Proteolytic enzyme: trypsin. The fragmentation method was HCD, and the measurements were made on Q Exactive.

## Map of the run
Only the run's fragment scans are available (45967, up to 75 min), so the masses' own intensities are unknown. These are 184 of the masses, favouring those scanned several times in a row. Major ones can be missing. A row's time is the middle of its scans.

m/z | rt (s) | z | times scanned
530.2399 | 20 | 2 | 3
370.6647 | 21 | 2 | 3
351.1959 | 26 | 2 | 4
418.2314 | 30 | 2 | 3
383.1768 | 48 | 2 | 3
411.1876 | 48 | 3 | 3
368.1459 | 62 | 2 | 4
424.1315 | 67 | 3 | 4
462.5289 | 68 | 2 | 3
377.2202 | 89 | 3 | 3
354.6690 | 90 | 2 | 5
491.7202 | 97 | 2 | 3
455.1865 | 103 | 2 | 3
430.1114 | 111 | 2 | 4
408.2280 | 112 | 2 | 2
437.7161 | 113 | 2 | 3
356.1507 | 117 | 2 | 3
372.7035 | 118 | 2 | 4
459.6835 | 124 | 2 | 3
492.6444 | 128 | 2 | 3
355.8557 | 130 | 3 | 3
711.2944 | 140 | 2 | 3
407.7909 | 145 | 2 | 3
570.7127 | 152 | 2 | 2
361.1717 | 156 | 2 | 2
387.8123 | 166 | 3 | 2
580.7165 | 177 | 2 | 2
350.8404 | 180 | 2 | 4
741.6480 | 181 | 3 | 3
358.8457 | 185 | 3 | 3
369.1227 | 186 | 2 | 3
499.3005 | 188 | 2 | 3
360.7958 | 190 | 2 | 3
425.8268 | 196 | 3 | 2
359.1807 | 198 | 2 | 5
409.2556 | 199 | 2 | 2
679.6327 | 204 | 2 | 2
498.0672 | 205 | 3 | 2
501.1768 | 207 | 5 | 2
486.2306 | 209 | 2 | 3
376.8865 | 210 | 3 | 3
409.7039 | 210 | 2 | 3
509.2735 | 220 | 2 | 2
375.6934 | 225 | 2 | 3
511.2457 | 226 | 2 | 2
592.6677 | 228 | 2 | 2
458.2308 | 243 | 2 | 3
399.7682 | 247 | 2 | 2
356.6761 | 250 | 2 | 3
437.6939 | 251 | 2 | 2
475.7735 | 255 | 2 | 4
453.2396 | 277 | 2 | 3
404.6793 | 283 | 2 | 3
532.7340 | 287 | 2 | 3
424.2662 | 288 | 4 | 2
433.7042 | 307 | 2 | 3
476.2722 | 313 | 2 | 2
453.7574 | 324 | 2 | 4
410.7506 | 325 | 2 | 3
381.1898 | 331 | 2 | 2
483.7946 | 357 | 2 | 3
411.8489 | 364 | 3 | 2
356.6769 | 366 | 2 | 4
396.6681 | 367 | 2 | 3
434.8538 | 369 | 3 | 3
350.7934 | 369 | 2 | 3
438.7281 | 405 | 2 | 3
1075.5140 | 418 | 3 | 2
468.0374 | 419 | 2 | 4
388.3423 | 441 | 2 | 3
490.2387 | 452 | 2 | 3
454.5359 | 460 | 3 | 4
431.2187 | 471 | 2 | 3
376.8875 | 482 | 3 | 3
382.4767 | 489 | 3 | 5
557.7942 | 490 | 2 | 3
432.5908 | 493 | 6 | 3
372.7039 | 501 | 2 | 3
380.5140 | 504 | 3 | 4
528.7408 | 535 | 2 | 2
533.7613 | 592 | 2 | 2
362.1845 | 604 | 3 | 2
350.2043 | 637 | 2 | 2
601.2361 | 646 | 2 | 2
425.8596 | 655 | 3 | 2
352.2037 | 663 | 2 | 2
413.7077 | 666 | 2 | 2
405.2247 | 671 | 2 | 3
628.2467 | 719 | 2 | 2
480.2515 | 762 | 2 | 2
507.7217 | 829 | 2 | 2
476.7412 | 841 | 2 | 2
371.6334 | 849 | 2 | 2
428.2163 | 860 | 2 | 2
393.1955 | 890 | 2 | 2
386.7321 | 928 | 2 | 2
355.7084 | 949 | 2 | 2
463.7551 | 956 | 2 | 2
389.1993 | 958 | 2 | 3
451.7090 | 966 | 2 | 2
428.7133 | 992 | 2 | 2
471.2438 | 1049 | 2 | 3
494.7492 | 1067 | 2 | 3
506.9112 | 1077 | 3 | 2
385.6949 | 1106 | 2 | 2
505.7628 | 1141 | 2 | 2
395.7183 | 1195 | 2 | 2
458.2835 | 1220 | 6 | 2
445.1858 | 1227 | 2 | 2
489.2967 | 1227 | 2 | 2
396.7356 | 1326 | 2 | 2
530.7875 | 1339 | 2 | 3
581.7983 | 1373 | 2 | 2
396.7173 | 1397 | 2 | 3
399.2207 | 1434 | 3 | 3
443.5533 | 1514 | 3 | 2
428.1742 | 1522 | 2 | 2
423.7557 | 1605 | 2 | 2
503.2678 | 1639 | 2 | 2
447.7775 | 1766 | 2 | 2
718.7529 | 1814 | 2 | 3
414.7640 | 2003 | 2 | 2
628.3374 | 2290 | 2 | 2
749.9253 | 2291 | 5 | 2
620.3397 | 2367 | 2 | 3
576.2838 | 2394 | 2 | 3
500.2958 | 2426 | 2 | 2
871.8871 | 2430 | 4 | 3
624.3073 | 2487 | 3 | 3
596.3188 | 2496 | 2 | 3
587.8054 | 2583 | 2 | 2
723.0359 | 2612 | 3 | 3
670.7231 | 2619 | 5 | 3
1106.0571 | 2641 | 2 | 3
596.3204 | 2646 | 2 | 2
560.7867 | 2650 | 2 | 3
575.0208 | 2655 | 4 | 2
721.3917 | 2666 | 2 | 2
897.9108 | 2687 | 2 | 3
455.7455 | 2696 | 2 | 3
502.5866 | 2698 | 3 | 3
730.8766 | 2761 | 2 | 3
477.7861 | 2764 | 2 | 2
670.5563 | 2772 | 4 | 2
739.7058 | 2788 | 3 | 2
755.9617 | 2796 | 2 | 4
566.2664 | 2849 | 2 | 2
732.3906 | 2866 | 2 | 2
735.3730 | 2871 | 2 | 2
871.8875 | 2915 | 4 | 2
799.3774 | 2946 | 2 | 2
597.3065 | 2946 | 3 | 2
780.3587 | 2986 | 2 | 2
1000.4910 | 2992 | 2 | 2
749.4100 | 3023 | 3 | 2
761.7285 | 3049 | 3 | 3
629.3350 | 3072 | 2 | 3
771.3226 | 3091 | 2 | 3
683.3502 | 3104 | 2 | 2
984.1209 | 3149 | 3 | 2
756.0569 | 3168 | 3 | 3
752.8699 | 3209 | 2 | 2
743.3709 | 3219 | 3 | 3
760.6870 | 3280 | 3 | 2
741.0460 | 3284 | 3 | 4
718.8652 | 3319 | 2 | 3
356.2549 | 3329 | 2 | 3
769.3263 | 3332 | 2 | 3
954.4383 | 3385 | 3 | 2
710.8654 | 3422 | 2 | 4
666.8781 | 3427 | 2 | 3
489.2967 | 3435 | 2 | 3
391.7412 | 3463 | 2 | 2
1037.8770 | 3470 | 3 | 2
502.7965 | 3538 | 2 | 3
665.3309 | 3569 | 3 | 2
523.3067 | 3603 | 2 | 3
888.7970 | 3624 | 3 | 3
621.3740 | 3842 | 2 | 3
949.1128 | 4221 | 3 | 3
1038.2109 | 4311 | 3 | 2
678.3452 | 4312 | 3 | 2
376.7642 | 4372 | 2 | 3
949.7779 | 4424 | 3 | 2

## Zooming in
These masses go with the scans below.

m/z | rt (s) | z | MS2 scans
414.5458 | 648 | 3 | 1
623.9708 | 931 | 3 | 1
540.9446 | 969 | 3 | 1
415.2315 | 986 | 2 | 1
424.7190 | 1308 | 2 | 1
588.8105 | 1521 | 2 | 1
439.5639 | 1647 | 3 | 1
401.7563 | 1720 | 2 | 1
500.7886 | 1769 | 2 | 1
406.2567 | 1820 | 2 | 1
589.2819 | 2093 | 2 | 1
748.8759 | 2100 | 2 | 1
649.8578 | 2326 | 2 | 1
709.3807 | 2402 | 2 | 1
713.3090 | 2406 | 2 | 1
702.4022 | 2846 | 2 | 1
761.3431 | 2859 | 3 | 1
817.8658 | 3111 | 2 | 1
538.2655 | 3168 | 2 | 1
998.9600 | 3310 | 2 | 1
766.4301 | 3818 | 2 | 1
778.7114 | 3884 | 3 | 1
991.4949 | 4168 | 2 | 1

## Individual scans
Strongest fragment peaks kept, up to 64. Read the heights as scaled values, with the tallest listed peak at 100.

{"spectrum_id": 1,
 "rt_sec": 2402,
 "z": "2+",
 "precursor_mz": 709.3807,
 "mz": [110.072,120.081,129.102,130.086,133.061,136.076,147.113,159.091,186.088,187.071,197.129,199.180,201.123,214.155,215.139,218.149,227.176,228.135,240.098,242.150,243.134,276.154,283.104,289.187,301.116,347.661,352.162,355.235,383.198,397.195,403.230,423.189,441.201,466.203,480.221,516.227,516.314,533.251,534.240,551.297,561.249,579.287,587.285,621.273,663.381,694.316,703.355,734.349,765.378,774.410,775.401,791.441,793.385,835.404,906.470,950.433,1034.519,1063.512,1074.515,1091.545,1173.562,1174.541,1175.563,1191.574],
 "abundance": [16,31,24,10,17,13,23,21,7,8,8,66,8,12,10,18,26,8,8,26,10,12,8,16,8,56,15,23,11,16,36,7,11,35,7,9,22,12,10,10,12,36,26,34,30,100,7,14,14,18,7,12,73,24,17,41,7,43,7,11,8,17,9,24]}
Proposed sequence: ILQLDTLSEEEK
Probability correct: 99%
Not ruled out: none
Matched peaks:
- 129.10: y1-18
- 130.09: y1-17
- 147.11: y1
- 199.18: a2
- 227.18: b2
- 276.15: y2
- 355.24: b3
- 516.23: y4-18
- 534.24: y4
- 587.29: y10-18^2
- 621.27: y5
- 835.40: y7
- 950.43: y8
- 1063.51: y9
- 1173.56: y10-18
- 1174.54: y10-17
- 1191.57: y10

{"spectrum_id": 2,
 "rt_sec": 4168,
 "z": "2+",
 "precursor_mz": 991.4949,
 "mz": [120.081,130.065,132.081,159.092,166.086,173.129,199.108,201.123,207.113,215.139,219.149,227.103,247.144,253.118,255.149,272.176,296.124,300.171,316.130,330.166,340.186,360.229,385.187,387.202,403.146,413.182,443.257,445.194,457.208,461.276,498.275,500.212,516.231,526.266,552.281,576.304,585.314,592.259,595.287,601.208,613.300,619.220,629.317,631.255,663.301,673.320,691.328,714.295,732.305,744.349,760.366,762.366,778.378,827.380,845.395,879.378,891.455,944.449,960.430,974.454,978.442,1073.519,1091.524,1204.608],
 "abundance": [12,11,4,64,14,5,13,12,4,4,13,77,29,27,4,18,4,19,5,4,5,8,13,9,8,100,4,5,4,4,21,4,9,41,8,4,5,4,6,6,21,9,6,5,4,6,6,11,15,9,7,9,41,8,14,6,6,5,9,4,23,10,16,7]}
Proposed sequence: VFITDDATDLIPEWLSF
Probability correct: 99%
Not ruled out: none
Matched peaks:
- 120.08: imm(F)
- 159.09: imm(W)
- 166.09: y1
- 173.13: internal LS-28
- 199.11: internal PE-28
- 201.12: internal LS
- 215.14: internal IT
- 219.15: a2
- 227.10: internal PE
- 247.14: b2
- 253.12: y2
- 272.18: internal WL-28
- 300.17: internal WL
- 316.13: internal EW
- 330.17: internal ITD
- 340.19: internal IPE
- 360.23: b3
- 387.20: internal WLS
- 403.15: internal TDDA
- 413.18: internal PEW
- 445.19: internal ITDD
- 461.28: b4
- 526.27: internal IPEW
- 552.28: y4
- 576.30: b5
- 613.30: internal PEWLS
- 673.32: b6-18
- 691.33: b6
- 744.35: b7-18
- 760.37: y6-18
- 762.37: b7
- 778.38: y6
- 845.40: b8-18
- 891.46: y7
- 960.43: b9-18
- 978.44: b9
- 1073.52: b10-18
- 1091.52: b10
- 1204.61: b11

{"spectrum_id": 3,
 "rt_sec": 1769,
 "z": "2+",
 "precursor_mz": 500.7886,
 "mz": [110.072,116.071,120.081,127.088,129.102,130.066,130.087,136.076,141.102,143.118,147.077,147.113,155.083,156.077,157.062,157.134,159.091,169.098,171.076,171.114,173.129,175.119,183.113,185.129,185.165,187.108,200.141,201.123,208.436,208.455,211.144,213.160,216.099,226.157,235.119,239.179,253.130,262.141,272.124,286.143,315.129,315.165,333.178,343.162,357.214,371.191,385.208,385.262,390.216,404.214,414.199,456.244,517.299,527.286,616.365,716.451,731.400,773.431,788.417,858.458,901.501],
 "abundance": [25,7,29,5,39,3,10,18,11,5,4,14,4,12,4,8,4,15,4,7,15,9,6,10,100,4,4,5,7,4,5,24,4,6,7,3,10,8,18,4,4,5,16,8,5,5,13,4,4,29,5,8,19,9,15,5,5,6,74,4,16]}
Proposed sequence: VLGDVIAADK
Probability correct: 99%
Not ruled out: none
Matched peaks:
- 129.10: y1-18
- 130.09: y1-17
- 143.12: internal LG-28
- 147.11: y1
- 157.13: internal IA-28
- 171.11: internal LG
- 185.13: internal IA
- 185.17: a2
- 213.16: b2
- 262.14: y2
- 272.12: internal GDV
- 315.17: y3-18
- 333.18: y3
- 357.21: a4
- 371.19: internal IAAD
- 385.21: b4
- 404.21: y4
- 517.30: y5
- 616.37: y6
- 731.40: y7
- 788.42: y8
- 901.50: y9

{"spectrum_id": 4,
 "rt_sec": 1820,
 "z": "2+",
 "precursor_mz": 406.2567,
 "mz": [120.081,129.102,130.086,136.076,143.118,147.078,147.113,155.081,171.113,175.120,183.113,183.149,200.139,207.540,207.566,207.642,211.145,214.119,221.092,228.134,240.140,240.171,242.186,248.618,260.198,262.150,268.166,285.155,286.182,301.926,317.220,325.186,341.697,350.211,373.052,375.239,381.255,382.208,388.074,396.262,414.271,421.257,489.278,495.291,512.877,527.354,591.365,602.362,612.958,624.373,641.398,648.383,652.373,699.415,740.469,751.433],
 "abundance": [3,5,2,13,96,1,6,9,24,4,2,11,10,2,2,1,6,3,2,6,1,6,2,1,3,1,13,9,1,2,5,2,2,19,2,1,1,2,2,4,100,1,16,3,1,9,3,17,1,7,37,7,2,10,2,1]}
Proposed sequence: AVNIPGIK
Probability correct: 90%
Not ruled out: AVNIPGLK (confidence 10%)
These differ only by I and L, which have the same mass.
Matched peaks, assuming the first:
- 129.10: y1-18
- 130.09: y1-17
- 143.12: a2
- 147.11: y1
- 155.08: internal PG
- 171.11: b2
- 183.15: internal IP-28
- 200.14: internal NI-28
- 207.64: y4^2
- 211.15: internal IP
- 214.12: internal VN
- 228.13: internal NI
- 242.19: y2-18
- 260.20: y2
- 268.17: internal IPG
- 285.16: b3
- 317.22: y3
- 325.19: internal NIP
- 382.21: internal NIPG
- 396.26: y4-18
- 414.27: y4
- 495.29: b5
- 527.35: y5
- 624.37: y6-17
- 641.40: y6
- 648.38: b7-17
- 740.47: y7

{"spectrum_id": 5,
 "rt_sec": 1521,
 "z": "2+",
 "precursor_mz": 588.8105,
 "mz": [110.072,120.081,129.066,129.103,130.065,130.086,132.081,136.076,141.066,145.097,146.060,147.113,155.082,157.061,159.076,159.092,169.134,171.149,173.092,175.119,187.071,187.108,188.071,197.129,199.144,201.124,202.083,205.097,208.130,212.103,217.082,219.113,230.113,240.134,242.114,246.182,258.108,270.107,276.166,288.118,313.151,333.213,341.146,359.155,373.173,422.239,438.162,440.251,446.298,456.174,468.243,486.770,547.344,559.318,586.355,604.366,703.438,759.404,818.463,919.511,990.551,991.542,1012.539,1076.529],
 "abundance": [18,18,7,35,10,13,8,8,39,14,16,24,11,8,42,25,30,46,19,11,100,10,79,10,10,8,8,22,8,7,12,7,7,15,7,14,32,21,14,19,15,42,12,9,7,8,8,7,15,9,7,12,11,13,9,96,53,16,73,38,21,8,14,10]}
Proposed sequence: ADATDVGTISVK
Probability correct: 99%
Not ruled out: none
Matched peaks:
- 129.10: y1-18
- 130.09: y1-17
- 145.10: internal AT-28
- 147.11: y1
- 155.08: internal AT-18
- 159.08: a2
- 173.09: internal AT
- 187.07: b2
- 187.11: internal SV
- 201.12: internal IS
- 217.08: internal TD
- 230.11: a3
- 246.18: y2
- 258.11: b3
- 270.11: internal DAT-18
- 288.12: internal DAT
- 333.21: y3
- 341.15: b4-18
- 359.16: b4
- 373.17: internal TDVG
- 446.30: y4
- 456.17: b5-18
- 486.77: y10-18^2
- 547.34: y5
- 586.36: y6-18
- 604.37: y6
- 703.44: y7
- 818.46: y8
- 919.51: y9
- 990.55: y10

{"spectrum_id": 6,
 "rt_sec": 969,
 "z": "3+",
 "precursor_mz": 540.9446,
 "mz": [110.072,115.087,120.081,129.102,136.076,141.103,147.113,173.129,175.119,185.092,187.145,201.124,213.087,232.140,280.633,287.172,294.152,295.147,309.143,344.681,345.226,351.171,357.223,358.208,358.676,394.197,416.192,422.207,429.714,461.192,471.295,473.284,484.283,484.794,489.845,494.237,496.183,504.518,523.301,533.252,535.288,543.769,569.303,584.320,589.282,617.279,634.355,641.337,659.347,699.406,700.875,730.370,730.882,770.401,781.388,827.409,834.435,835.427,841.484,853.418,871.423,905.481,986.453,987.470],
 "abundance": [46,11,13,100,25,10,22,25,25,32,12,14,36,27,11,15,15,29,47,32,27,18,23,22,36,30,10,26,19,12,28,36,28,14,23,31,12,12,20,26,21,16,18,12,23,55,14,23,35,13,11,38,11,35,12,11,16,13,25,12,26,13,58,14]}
Proposed sequence: GVHEGHVAAEVIAGM[Oxidation]K
Probability correct: 99%
Not ruled out: none
Matched peaks:
- 110.07: imm(H)
- 129.10: a2
- 147.11: y1
- 287.17: y3-64
- 294.15: b3
- 309.14: b6^2
- 351.17: y3
- 358.21: y4-64
- 358.68: b7^2
- 394.20: b8^2
- 422.21: y4
- 429.71: b9^2
- 461.19: internal HEGH
- 471.30: y5-64
- 494.24: b10^2
- 535.29: y5
- 543.77: b11^2
- 589.28: a6
- 617.28: b6
- 634.36: y6
- 699.41: y7-64
- 834.44: y8
- 841.48: y9-64
- 905.48: y9
- 987.47: b10

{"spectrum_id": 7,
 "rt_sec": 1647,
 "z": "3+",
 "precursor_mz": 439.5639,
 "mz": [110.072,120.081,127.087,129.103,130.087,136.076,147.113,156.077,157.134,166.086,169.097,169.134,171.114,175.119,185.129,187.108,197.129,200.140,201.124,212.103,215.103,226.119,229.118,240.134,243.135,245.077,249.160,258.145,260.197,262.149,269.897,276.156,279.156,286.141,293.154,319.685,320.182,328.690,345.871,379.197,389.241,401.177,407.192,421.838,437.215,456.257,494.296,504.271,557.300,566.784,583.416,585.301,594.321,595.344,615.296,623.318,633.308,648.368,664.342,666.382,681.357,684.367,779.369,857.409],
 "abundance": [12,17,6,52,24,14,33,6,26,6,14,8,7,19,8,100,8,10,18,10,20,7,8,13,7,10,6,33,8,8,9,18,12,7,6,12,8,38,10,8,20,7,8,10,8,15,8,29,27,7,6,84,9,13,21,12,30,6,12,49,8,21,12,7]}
Proposed sequence: ALRDEVEDLEK
Probability correct: 99%
Not ruled out: none
Matched peaks:
- 129.10: y1-18
- 130.09: y1-17
- 147.11: y1
- 157.13: a2
- 185.13: b2
- 258.15: y2-18
- 276.16: y2
- 293.15: b5^2
- 389.24: y3
- 401.18: internal RDE
- 456.26: b4
- 504.27: y4
- 566.78: y9^2
- 585.30: b5
- 615.30: y5-18
- 623.32: y10^2
- 633.31: y5
- 684.37: b6

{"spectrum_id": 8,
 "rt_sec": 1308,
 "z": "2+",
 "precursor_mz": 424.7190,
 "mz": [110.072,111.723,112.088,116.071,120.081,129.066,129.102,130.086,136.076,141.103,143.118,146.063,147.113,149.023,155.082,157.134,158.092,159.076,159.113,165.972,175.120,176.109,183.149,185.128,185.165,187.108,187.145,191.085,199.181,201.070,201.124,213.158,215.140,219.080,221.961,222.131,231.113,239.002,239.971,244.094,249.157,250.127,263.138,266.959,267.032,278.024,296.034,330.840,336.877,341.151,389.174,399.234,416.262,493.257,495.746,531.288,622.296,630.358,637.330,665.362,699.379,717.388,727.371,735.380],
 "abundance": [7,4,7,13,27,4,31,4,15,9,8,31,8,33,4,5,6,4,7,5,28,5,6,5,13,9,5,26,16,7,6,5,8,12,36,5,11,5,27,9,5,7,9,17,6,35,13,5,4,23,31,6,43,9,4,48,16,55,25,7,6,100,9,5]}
Proposed sequence: MSVDQLR
Probability correct: 90%
Not ruled out: none
Matched peaks:
- 112.09: imm(R-17)
- 158.09: y1-17
- 175.12: y1
- 191.09: a2
- 201.07: b2-18
- 219.08: b2
- 399.23: y3-17
- 416.26: y3
- 531.29: y4
- 630.36: y5
- 699.38: y6-18
- 717.39: y6

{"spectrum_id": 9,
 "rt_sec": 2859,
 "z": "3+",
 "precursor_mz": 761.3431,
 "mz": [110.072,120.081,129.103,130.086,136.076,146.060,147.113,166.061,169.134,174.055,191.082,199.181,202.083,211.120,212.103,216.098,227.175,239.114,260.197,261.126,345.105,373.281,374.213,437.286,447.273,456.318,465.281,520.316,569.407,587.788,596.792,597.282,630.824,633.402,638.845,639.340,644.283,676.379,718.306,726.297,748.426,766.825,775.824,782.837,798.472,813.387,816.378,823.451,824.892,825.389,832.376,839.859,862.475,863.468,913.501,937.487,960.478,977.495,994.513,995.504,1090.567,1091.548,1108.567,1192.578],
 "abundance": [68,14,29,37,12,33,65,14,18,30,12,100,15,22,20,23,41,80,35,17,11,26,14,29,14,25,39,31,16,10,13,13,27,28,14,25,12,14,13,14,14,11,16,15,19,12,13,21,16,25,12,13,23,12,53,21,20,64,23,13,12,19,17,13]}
Proposed sequence: unknown

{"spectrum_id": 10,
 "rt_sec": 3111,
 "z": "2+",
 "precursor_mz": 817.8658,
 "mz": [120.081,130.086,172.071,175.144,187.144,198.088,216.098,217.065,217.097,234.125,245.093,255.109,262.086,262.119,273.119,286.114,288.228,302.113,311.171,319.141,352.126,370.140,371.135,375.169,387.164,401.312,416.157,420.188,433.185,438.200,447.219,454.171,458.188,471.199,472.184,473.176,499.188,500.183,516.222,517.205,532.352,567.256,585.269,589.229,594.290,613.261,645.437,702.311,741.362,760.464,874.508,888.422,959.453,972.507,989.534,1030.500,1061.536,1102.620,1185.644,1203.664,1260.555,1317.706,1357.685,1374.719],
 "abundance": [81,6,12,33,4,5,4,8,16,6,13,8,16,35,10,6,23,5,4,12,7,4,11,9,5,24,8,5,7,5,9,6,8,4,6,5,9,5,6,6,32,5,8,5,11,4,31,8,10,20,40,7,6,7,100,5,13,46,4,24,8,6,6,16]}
Proposed sequence: M[Oxidation]NLDDAAFFFGNEK
Probability correct: 99%
Not ruled out: none
Matched peaks:
- 120.08: imm(F)
- 130.09: y1-17
- 198.09: b2-64
- 262.09: b2
- 311.17: b3-64
- 319.14: internal FGN
- 375.17: b3
- 447.22: y4
- 458.19: internal NLDD
- 472.18: b4-18
- 473.18: b4-17
- 594.29: y5
- 741.36: y6
- 888.42: y7
- 959.45: y8
- 1030.50: y9
- 1260.56: y11

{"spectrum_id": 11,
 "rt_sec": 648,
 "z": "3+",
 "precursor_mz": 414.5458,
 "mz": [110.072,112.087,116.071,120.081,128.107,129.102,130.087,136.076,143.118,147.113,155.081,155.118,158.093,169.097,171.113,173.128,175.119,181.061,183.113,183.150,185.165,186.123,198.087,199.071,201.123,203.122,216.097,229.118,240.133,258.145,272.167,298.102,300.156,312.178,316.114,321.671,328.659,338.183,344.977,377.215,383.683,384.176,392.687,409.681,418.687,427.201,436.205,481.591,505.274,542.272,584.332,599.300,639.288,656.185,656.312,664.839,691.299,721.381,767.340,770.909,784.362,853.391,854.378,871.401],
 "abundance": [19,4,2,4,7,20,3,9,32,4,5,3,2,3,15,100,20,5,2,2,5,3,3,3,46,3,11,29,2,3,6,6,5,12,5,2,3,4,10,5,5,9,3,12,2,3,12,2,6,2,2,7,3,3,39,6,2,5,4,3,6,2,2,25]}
Proposed sequence: SIAVSQGGTEHR
Probability correct: 99%
Not ruled out: none
Matched peaks:
- 110.07: imm(H)
- 112.09: imm(R-17)
- 143.12: internal AV-28
- 158.09: y1-17
- 171.11: internal AV
- 173.13: a2
- 175.12: y1
- 183.11: b2-18
- 198.09: internal SQ-18
- 201.12: b2
- 216.10: internal SQ
- 240.13: internal AVS-18
- 258.15: internal AVS
- 312.18: y2
- 328.66: y6^2
- 383.68: y7-18^2
- 384.18: y7-17^2
- 392.69: y7^2
- 427.20: y8-18^2
- 436.21: y8^2
- 542.27: y4
- 639.29: y6-17
- 656.31: y6
- 767.34: y7-17
- 853.39: y8-18
- 854.38: y8-17
- 871.40: y8

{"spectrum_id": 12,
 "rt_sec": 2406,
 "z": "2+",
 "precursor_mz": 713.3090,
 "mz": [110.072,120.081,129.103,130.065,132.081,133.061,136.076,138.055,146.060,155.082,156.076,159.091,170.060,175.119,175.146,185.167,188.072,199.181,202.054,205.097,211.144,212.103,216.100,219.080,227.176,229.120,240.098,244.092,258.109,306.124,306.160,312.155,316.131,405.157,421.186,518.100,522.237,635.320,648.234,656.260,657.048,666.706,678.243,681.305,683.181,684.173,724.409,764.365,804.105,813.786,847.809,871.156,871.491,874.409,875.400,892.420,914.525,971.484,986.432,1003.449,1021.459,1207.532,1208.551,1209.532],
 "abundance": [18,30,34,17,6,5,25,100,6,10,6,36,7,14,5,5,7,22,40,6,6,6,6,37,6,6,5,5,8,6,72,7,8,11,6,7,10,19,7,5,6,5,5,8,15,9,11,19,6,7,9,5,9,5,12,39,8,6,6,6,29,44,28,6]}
Proposed sequence: AM[Oxidation]WEQELTDMR
Probability correct: 99%
Not ruled out: none
Matched peaks:
- 155.08: b2-64
- 159.09: imm(W)
- 175.12: y1
- 219.08: b2
- 306.16: y2
- 405.16: b3
- 421.19: y3
- 522.24: y4
- 635.32: y5
- 764.37: y6
- 874.41: y7-18
- 875.40: y7-17
- 892.42: y7
- 1003.45: y8-18
- 1021.46: y8
- 1207.53: y9

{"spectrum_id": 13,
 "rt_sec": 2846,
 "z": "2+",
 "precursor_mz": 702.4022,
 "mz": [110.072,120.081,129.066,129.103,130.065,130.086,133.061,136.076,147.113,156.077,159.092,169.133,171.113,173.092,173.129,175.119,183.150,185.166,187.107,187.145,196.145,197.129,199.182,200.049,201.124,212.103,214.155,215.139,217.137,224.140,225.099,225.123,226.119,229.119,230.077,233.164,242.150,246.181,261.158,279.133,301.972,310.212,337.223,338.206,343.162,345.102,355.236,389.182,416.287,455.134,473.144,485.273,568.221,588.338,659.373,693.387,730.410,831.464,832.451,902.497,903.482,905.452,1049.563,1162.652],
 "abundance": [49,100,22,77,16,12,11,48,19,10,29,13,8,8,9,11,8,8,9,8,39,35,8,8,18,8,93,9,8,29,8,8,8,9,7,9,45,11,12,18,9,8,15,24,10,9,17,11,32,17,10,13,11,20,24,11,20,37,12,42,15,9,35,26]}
Proposed sequence: QILFATAAGDGLVK
Probability correct: 99%
Not ruled out: none
Matched peaks:
- 120.08: imm(F)
- 129.07: internal AG
- 129.10: y1-18
- 130.09: y1-17
- 147.11: y1
- 171.11: internal GL
- 173.09: internal AT
- 214.16: a2
- 224.14: b2-18
- 225.12: b2-17
- 230.08: internal GDG
- 233.16: internal LF-28
- 242.15: b2
- 246.18: y2
- 261.16: internal LF
- 337.22: b3-18
- 338.21: b3-17
- 343.16: internal GDGL
- 355.24: b3
- 416.29: y4
- 485.27: b4-17
- 588.34: y6
- 659.37: y7
- 730.41: y8
- 831.46: y9
- 902.50: y10
- 1049.56: y11
- 1162.65: y12

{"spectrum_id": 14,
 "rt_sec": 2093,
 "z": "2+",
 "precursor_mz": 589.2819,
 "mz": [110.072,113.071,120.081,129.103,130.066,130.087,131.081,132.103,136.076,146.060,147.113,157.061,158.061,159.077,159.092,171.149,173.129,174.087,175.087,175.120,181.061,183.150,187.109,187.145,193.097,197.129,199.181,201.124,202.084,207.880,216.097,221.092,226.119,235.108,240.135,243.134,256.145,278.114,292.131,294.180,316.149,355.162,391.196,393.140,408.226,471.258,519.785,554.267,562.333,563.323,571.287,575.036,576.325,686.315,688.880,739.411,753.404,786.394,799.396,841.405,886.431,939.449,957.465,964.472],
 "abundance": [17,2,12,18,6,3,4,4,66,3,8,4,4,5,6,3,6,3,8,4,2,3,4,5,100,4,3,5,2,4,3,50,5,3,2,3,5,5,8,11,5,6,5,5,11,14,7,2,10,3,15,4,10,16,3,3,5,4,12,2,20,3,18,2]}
Proposed sequence: GYASLDYNFK
Probability correct: 99%
Not ruled out: none
Matched peaks:
- 120.08: imm(F)
- 129.10: y1-18
- 130.09: y1-17
- 131.08: internal AS-28
- 136.08: imm(Y)
- 147.11: y1
- 159.08: internal AS
- 173.13: internal SL-28
- 193.10: a2
- 201.12: internal SL
- 221.09: b2
- 235.11: internal YA
- 278.11: internal YN
- 292.13: b3
- 294.18: y2
- 316.15: internal SLD
- 391.20: y3-17
- 393.14: internal DYN
- 408.23: y3
- 554.27: y4-17
- 571.29: y4
- 686.32: y5
- 799.40: y6
- 886.43: y7
- 939.45: y8-18
- 957.47: y8

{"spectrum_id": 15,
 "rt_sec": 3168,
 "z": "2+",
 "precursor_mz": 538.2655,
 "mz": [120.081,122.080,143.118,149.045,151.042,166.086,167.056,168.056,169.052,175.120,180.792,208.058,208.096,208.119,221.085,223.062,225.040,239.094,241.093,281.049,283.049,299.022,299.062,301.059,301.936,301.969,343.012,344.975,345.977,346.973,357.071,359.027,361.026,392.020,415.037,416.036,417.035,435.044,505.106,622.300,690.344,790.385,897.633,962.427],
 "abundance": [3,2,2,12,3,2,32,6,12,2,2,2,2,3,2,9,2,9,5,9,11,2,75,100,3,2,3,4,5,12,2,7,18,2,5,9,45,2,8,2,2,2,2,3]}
Proposed sequence: none found

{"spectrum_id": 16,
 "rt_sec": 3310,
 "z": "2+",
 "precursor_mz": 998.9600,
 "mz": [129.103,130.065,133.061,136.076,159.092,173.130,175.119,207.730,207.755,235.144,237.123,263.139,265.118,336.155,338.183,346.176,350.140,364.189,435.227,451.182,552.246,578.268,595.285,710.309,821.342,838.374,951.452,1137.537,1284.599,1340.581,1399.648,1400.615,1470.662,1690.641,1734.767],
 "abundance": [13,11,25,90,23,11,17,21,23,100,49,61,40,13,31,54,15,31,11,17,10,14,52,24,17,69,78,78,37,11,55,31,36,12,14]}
Proposed sequence: YVTYADFWIQDQEYR
Probability correct: 99%
Not ruled out: none
Matched peaks:
- 136.08: imm(Y)
- 159.09: imm(W)
- 175.12: y1
- 235.14: a2
- 237.12: internal TY-28
- 263.14: b2
- 265.12: internal TY
- 336.16: internal TYA
- 338.18: y2
- 346.18: b3-18
- 364.19: b3
- 435.23: internal VTYA
- 451.18: internal TYAD
- 595.29: y4
- 710.31: y5
- 821.34: y6-17
- 838.37: y6
- 951.45: y7
- 1137.54: y8
- 1284.60: y9
- 1399.65: y10
- 1470.66: y11
- 1734.77: y13

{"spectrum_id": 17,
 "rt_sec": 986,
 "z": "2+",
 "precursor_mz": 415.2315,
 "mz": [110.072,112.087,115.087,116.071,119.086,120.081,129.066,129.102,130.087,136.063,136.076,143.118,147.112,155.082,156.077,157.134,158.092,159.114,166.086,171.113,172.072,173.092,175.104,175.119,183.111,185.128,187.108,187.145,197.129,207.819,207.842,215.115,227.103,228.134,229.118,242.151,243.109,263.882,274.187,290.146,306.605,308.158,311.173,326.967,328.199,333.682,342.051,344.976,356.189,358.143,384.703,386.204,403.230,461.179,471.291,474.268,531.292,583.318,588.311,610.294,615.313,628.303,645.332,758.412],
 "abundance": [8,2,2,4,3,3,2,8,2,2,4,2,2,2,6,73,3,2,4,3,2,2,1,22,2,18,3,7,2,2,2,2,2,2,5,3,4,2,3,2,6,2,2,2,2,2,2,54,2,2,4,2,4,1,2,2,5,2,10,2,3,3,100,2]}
Proposed sequence: ALGGGALDR
Probability correct: 99%
Not ruled out: none
Matched peaks:
- 112.09: imm(R-17)
- 129.07: internal GA
- 143.12: internal LG-28
- 157.13: a2
- 158.09: y1-17
- 171.11: internal LG
- 172.07: internal GGG
- 175.12: y1
- 185.13: b2
- 228.13: internal LGG
- 229.12: internal LD
- 242.15: b3
- 243.11: internal GGGA
- 290.15: y2
- 328.20: a5
- 356.19: b5
- 386.20: y3-17
- 403.23: y3
- 474.27: y4
- 531.29: y5
- 588.31: y6
- 628.30: y7-17
- 645.33: y7
- 758.41: y8

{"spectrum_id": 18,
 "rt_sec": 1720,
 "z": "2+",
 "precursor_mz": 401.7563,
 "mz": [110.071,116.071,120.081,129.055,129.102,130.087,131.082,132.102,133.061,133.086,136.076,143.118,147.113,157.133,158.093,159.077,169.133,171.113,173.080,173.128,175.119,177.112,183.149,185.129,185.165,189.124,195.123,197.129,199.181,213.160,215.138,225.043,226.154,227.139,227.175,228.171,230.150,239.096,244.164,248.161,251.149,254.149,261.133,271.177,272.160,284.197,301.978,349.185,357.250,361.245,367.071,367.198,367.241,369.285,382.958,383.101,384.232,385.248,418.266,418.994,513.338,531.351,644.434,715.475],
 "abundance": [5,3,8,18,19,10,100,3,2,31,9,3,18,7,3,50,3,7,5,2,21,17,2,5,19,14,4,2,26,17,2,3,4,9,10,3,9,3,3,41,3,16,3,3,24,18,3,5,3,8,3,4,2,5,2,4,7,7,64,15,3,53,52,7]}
Proposed sequence: SALIGLTK
Probability correct: 99%
Not ruled out: none
Matched peaks:
- 129.10: y1-18
- 130.09: y1-17
- 131.08: a2
- 143.12: internal IG-28
- 147.11: y1
- 157.13: internal AL-28
- 159.08: b2
- 171.11: internal IG
- 185.13: internal AL
- 197.13: internal LT-18
- 199.18: internal LI-28
- 215.14: internal LT
- 227.18: internal LI
- 230.15: y2-18
- 244.16: a3
- 248.16: y2
- 254.15: b3-18
- 272.16: b3
- 284.20: internal LIG
- 357.25: a4
- 361.25: y3
- 385.25: b4
- 418.27: y4
- 513.34: y5-18
- 531.35: y5
- 644.43: y6
- 715.48: y7

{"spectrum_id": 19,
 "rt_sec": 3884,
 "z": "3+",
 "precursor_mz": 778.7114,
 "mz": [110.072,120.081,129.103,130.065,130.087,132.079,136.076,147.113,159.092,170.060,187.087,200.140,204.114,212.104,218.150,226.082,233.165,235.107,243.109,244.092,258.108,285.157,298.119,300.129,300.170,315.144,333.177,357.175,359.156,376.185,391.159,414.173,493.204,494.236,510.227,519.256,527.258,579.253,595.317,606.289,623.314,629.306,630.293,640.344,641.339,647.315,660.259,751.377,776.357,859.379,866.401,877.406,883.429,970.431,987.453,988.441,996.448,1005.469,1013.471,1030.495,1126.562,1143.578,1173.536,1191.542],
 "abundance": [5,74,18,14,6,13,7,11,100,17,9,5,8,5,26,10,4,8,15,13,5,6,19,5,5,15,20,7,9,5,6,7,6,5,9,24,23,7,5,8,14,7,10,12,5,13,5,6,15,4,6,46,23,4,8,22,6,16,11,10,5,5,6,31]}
Proposed sequence: NQGNLLQDFIWQTEQWDAK
Probability correct: 99%
Not ruled out: none
Matched peaks:
- 120.08: imm(F)
- 129.10: y1-18
- 130.09: y1-17
- 147.11: y1
- 159.09: imm(W)
- 200.14: y2-18
- 218.15: y2
- 226.08: b2-17
- 243.11: b2
- 244.09: internal QD
- 258.11: internal EQ
- 285.16: internal GNL
- 300.13: b3
- 300.17: internal IW
- 315.14: internal WQ
- 333.18: y3
- 357.18: internal LQD
- 359.16: internal QTE
- 376.19: internal DFI
- 391.16: internal QDF
- 414.17: b4
- 510.23: b5-17
- 519.26: y4
- 527.26: b5
- 623.31: b6-17
- 629.31: y5-18
- 630.29: y5-17
- 640.34: b6
- 647.32: y5
- 751.38: b7-17
- 776.36: y6
- 866.40: b8-17
- 877.41: y7
- 883.43: b8
- 987.45: y8-18
- 988.44: y8-17
- 1005.47: y8
- 1013.47: b9-17
- 1030.50: b9
- 1126.56: b10-17
- 1143.58: b10
- 1173.54: y9-18
- 1191.54: y9

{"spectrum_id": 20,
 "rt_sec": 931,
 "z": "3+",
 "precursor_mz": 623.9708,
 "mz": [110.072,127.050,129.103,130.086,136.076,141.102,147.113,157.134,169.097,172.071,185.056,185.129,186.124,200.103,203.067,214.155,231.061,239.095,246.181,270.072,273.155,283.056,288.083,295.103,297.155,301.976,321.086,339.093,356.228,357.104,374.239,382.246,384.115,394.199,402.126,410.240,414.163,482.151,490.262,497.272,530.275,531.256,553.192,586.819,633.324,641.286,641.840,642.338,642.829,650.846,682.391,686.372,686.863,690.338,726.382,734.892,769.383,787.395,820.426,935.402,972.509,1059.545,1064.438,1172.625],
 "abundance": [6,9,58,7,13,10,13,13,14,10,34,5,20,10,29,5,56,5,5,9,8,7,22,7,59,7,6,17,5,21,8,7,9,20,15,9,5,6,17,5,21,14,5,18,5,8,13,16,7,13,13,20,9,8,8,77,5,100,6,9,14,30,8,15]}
Proposed sequence: DDGNPAQISGKPGGSDQVK
Probability correct: 99%
Not ruled out: none
Matched peaks:
- 129.10: y1-18
- 130.09: y1-17
- 141.10: internal PA-28
- 147.11: y1
- 169.10: internal PA
- 172.07: internal GN
- 186.12: internal GK
- 200.10: internal AQ
- 203.07: a2
- 231.06: b2
- 246.18: y2
- 270.07: b3-18
- 273.16: internal SGK
- 288.08: b3
- 297.16: internal PAQ
- 356.23: y3-18
- 374.24: y3
- 384.12: b4-18
- 394.20: y8^2
- 402.13: b4
- 410.24: internal PAQI
- 414.16: internal PGGSD
- 482.15: b5-17
- 497.27: internal PAQIS
- 530.28: y11^2
- 553.19: b6-17
- 586.82: y12^2
- 633.32: y6
- 641.84: y13-18^2
- 642.34: y13-17^2
- 650.85: y13^2
- 686.37: y14^2
- 690.34: y7
- 726.38: y15-17^2
- 734.89: y15^2
- 769.38: y8-18
- 787.40: y8
- 820.43: y17^2
- 972.51: y10
- 1059.55: y11
- 1172.63: y12

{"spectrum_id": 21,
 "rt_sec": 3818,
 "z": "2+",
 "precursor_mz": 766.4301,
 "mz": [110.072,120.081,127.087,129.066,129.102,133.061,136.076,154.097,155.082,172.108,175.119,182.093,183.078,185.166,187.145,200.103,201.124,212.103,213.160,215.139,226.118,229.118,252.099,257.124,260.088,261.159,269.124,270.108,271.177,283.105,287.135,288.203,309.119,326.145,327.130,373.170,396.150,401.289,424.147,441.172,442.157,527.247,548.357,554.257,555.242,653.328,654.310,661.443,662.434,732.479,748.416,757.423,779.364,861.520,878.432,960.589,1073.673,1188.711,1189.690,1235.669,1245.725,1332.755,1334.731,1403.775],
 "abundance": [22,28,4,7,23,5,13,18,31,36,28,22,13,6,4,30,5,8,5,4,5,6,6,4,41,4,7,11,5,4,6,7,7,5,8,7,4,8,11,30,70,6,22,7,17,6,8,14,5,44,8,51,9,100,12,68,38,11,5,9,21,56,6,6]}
Proposed sequence: QASGDLVEAIFLLR
Probability correct: 99%
Not ruled out: none
Matched peaks:
- 120.08: imm(F)
- 172.11: a2
- 175.12: y1
- 182.09: b2-18
- 183.08: b2-17
- 185.17: internal LV-28
- 200.10: b2
- 201.12: internal DL-28
- 213.16: internal LV
- 229.12: internal DL
- 260.09: internal SGD
- 261.16: internal IF
- 269.12: b3-18
- 270.11: b3-17
- 271.18: y2-17
- 287.14: b3
- 288.20: y2
- 326.15: b4-18
- 327.13: b4-17
- 373.17: internal SGDL
- 401.29: y3
- 441.17: b5-18
- 442.16: b5-17
- 548.36: y4
- 554.26: b6-18
- 555.24: b6-17
- 653.33: b7-18
- 654.31: b7-17
- 661.44: y5
- 732.48: y6
- 757.42: p-18^2
- 861.52: y7
- 960.59: y8
- 1073.67: y9
- 1188.71: y10
- 1245.73: y11
- 1332.76: y12

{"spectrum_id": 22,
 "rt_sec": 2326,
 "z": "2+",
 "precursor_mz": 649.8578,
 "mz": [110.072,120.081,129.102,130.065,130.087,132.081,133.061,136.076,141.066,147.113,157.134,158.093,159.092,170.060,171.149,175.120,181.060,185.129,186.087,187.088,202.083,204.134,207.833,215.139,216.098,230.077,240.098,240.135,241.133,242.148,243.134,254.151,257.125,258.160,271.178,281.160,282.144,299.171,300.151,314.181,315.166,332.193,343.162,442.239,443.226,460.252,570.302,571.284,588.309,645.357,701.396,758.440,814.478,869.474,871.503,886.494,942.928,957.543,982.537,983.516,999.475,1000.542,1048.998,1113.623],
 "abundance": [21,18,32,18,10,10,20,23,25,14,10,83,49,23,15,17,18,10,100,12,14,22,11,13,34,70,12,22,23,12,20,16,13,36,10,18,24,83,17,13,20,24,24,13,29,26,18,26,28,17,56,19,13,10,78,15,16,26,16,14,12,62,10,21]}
Proposed sequence: NALEGLLQQQGK
Probability correct: 99%
Not ruled out: none
Matched peaks:
- 129.10: y1-18
- 130.09: y1-17
- 147.11: y1
- 157.13: internal AL-28
- 158.09: a2
- 185.13: internal AL
- 186.09: b2
- 204.13: y2
- 215.14: internal LE-28
- 242.15: internal LQ
- 243.13: internal LE
- 257.13: internal QQ
- 271.18: a3
- 281.16: b3-18
- 282.14: b3-17
- 299.17: b3
- 314.18: y3-18
- 315.17: y3-17
- 332.19: y3
- 442.24: y4-18
- 443.23: y4-17
- 460.25: y4
- 571.28: y5-17
- 588.31: y5
- 701.40: y6
- 814.48: y7
- 871.50: y8
- 982.54: y9-18
- 983.52: y9-17
- 1000.54: y9
- 1113.62: y10

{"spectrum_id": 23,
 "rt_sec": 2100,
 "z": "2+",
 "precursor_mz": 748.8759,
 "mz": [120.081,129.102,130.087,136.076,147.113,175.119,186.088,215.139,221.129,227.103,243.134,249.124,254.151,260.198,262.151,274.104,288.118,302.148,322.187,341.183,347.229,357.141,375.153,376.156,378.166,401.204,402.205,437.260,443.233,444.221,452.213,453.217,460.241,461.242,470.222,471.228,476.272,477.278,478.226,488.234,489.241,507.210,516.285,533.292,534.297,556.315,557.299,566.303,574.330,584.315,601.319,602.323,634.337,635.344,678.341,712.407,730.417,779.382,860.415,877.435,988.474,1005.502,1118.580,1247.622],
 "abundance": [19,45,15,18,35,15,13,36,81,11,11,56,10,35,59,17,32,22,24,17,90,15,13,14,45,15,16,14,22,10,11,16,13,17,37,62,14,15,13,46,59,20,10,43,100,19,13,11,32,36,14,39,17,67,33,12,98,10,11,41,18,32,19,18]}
Proposed sequence: TFELQQASITDSR via the M+1 peak
Probability correct: 99%
Not ruled out: none
Matched peaks:
- 120.08: imm(F)
- 175.12: y1
- 221.13: a2
- 249.12: b2
- 262.15: y2
- 378.17: b3
- 478.23: y4
- 678.34: y6
- 860.42: y8-17
- 877.44: y8
- 988.47: y9-17
- 1005.50: y9
- 1118.58: y10
- 1247.62: y11

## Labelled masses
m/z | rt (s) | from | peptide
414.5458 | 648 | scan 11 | SIAVSQGGTEHR
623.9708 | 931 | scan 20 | DDGNPAQISGKPGGSDQVK
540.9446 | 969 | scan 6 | GVHEGHVAAEVIAGM[Oxidation]K
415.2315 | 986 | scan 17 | ALGGGALDR
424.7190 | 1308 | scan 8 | MSVDQLR
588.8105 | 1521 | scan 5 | ADATDVGTISVK
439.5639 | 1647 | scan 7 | ALRDEVEDLEK
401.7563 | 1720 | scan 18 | SALIGLTK
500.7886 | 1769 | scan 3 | VLGDVIAADK
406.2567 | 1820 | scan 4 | AVNIPGIK
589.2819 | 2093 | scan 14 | GYASLDYNFK
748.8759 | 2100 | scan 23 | TFELQQASITDSR via the M+1 peak
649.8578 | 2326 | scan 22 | NALEGLLQQQGK
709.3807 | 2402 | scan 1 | ILQLDTLSEEEK
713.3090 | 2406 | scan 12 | AM[Oxidation]WEQELTDMR
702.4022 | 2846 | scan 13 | QILFATAAGDGLVK
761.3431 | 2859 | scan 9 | no label
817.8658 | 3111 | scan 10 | M[Oxidation]NLDDAAFFFGNEK
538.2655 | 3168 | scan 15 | no label
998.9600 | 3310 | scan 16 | YVTYADFWIQDQEYR
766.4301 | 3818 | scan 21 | QASGDLVEAIFLLR
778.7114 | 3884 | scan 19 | NQGNLLQDFIWQTEQWDAK
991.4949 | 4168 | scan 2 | VFITDDATDLIPEWLSF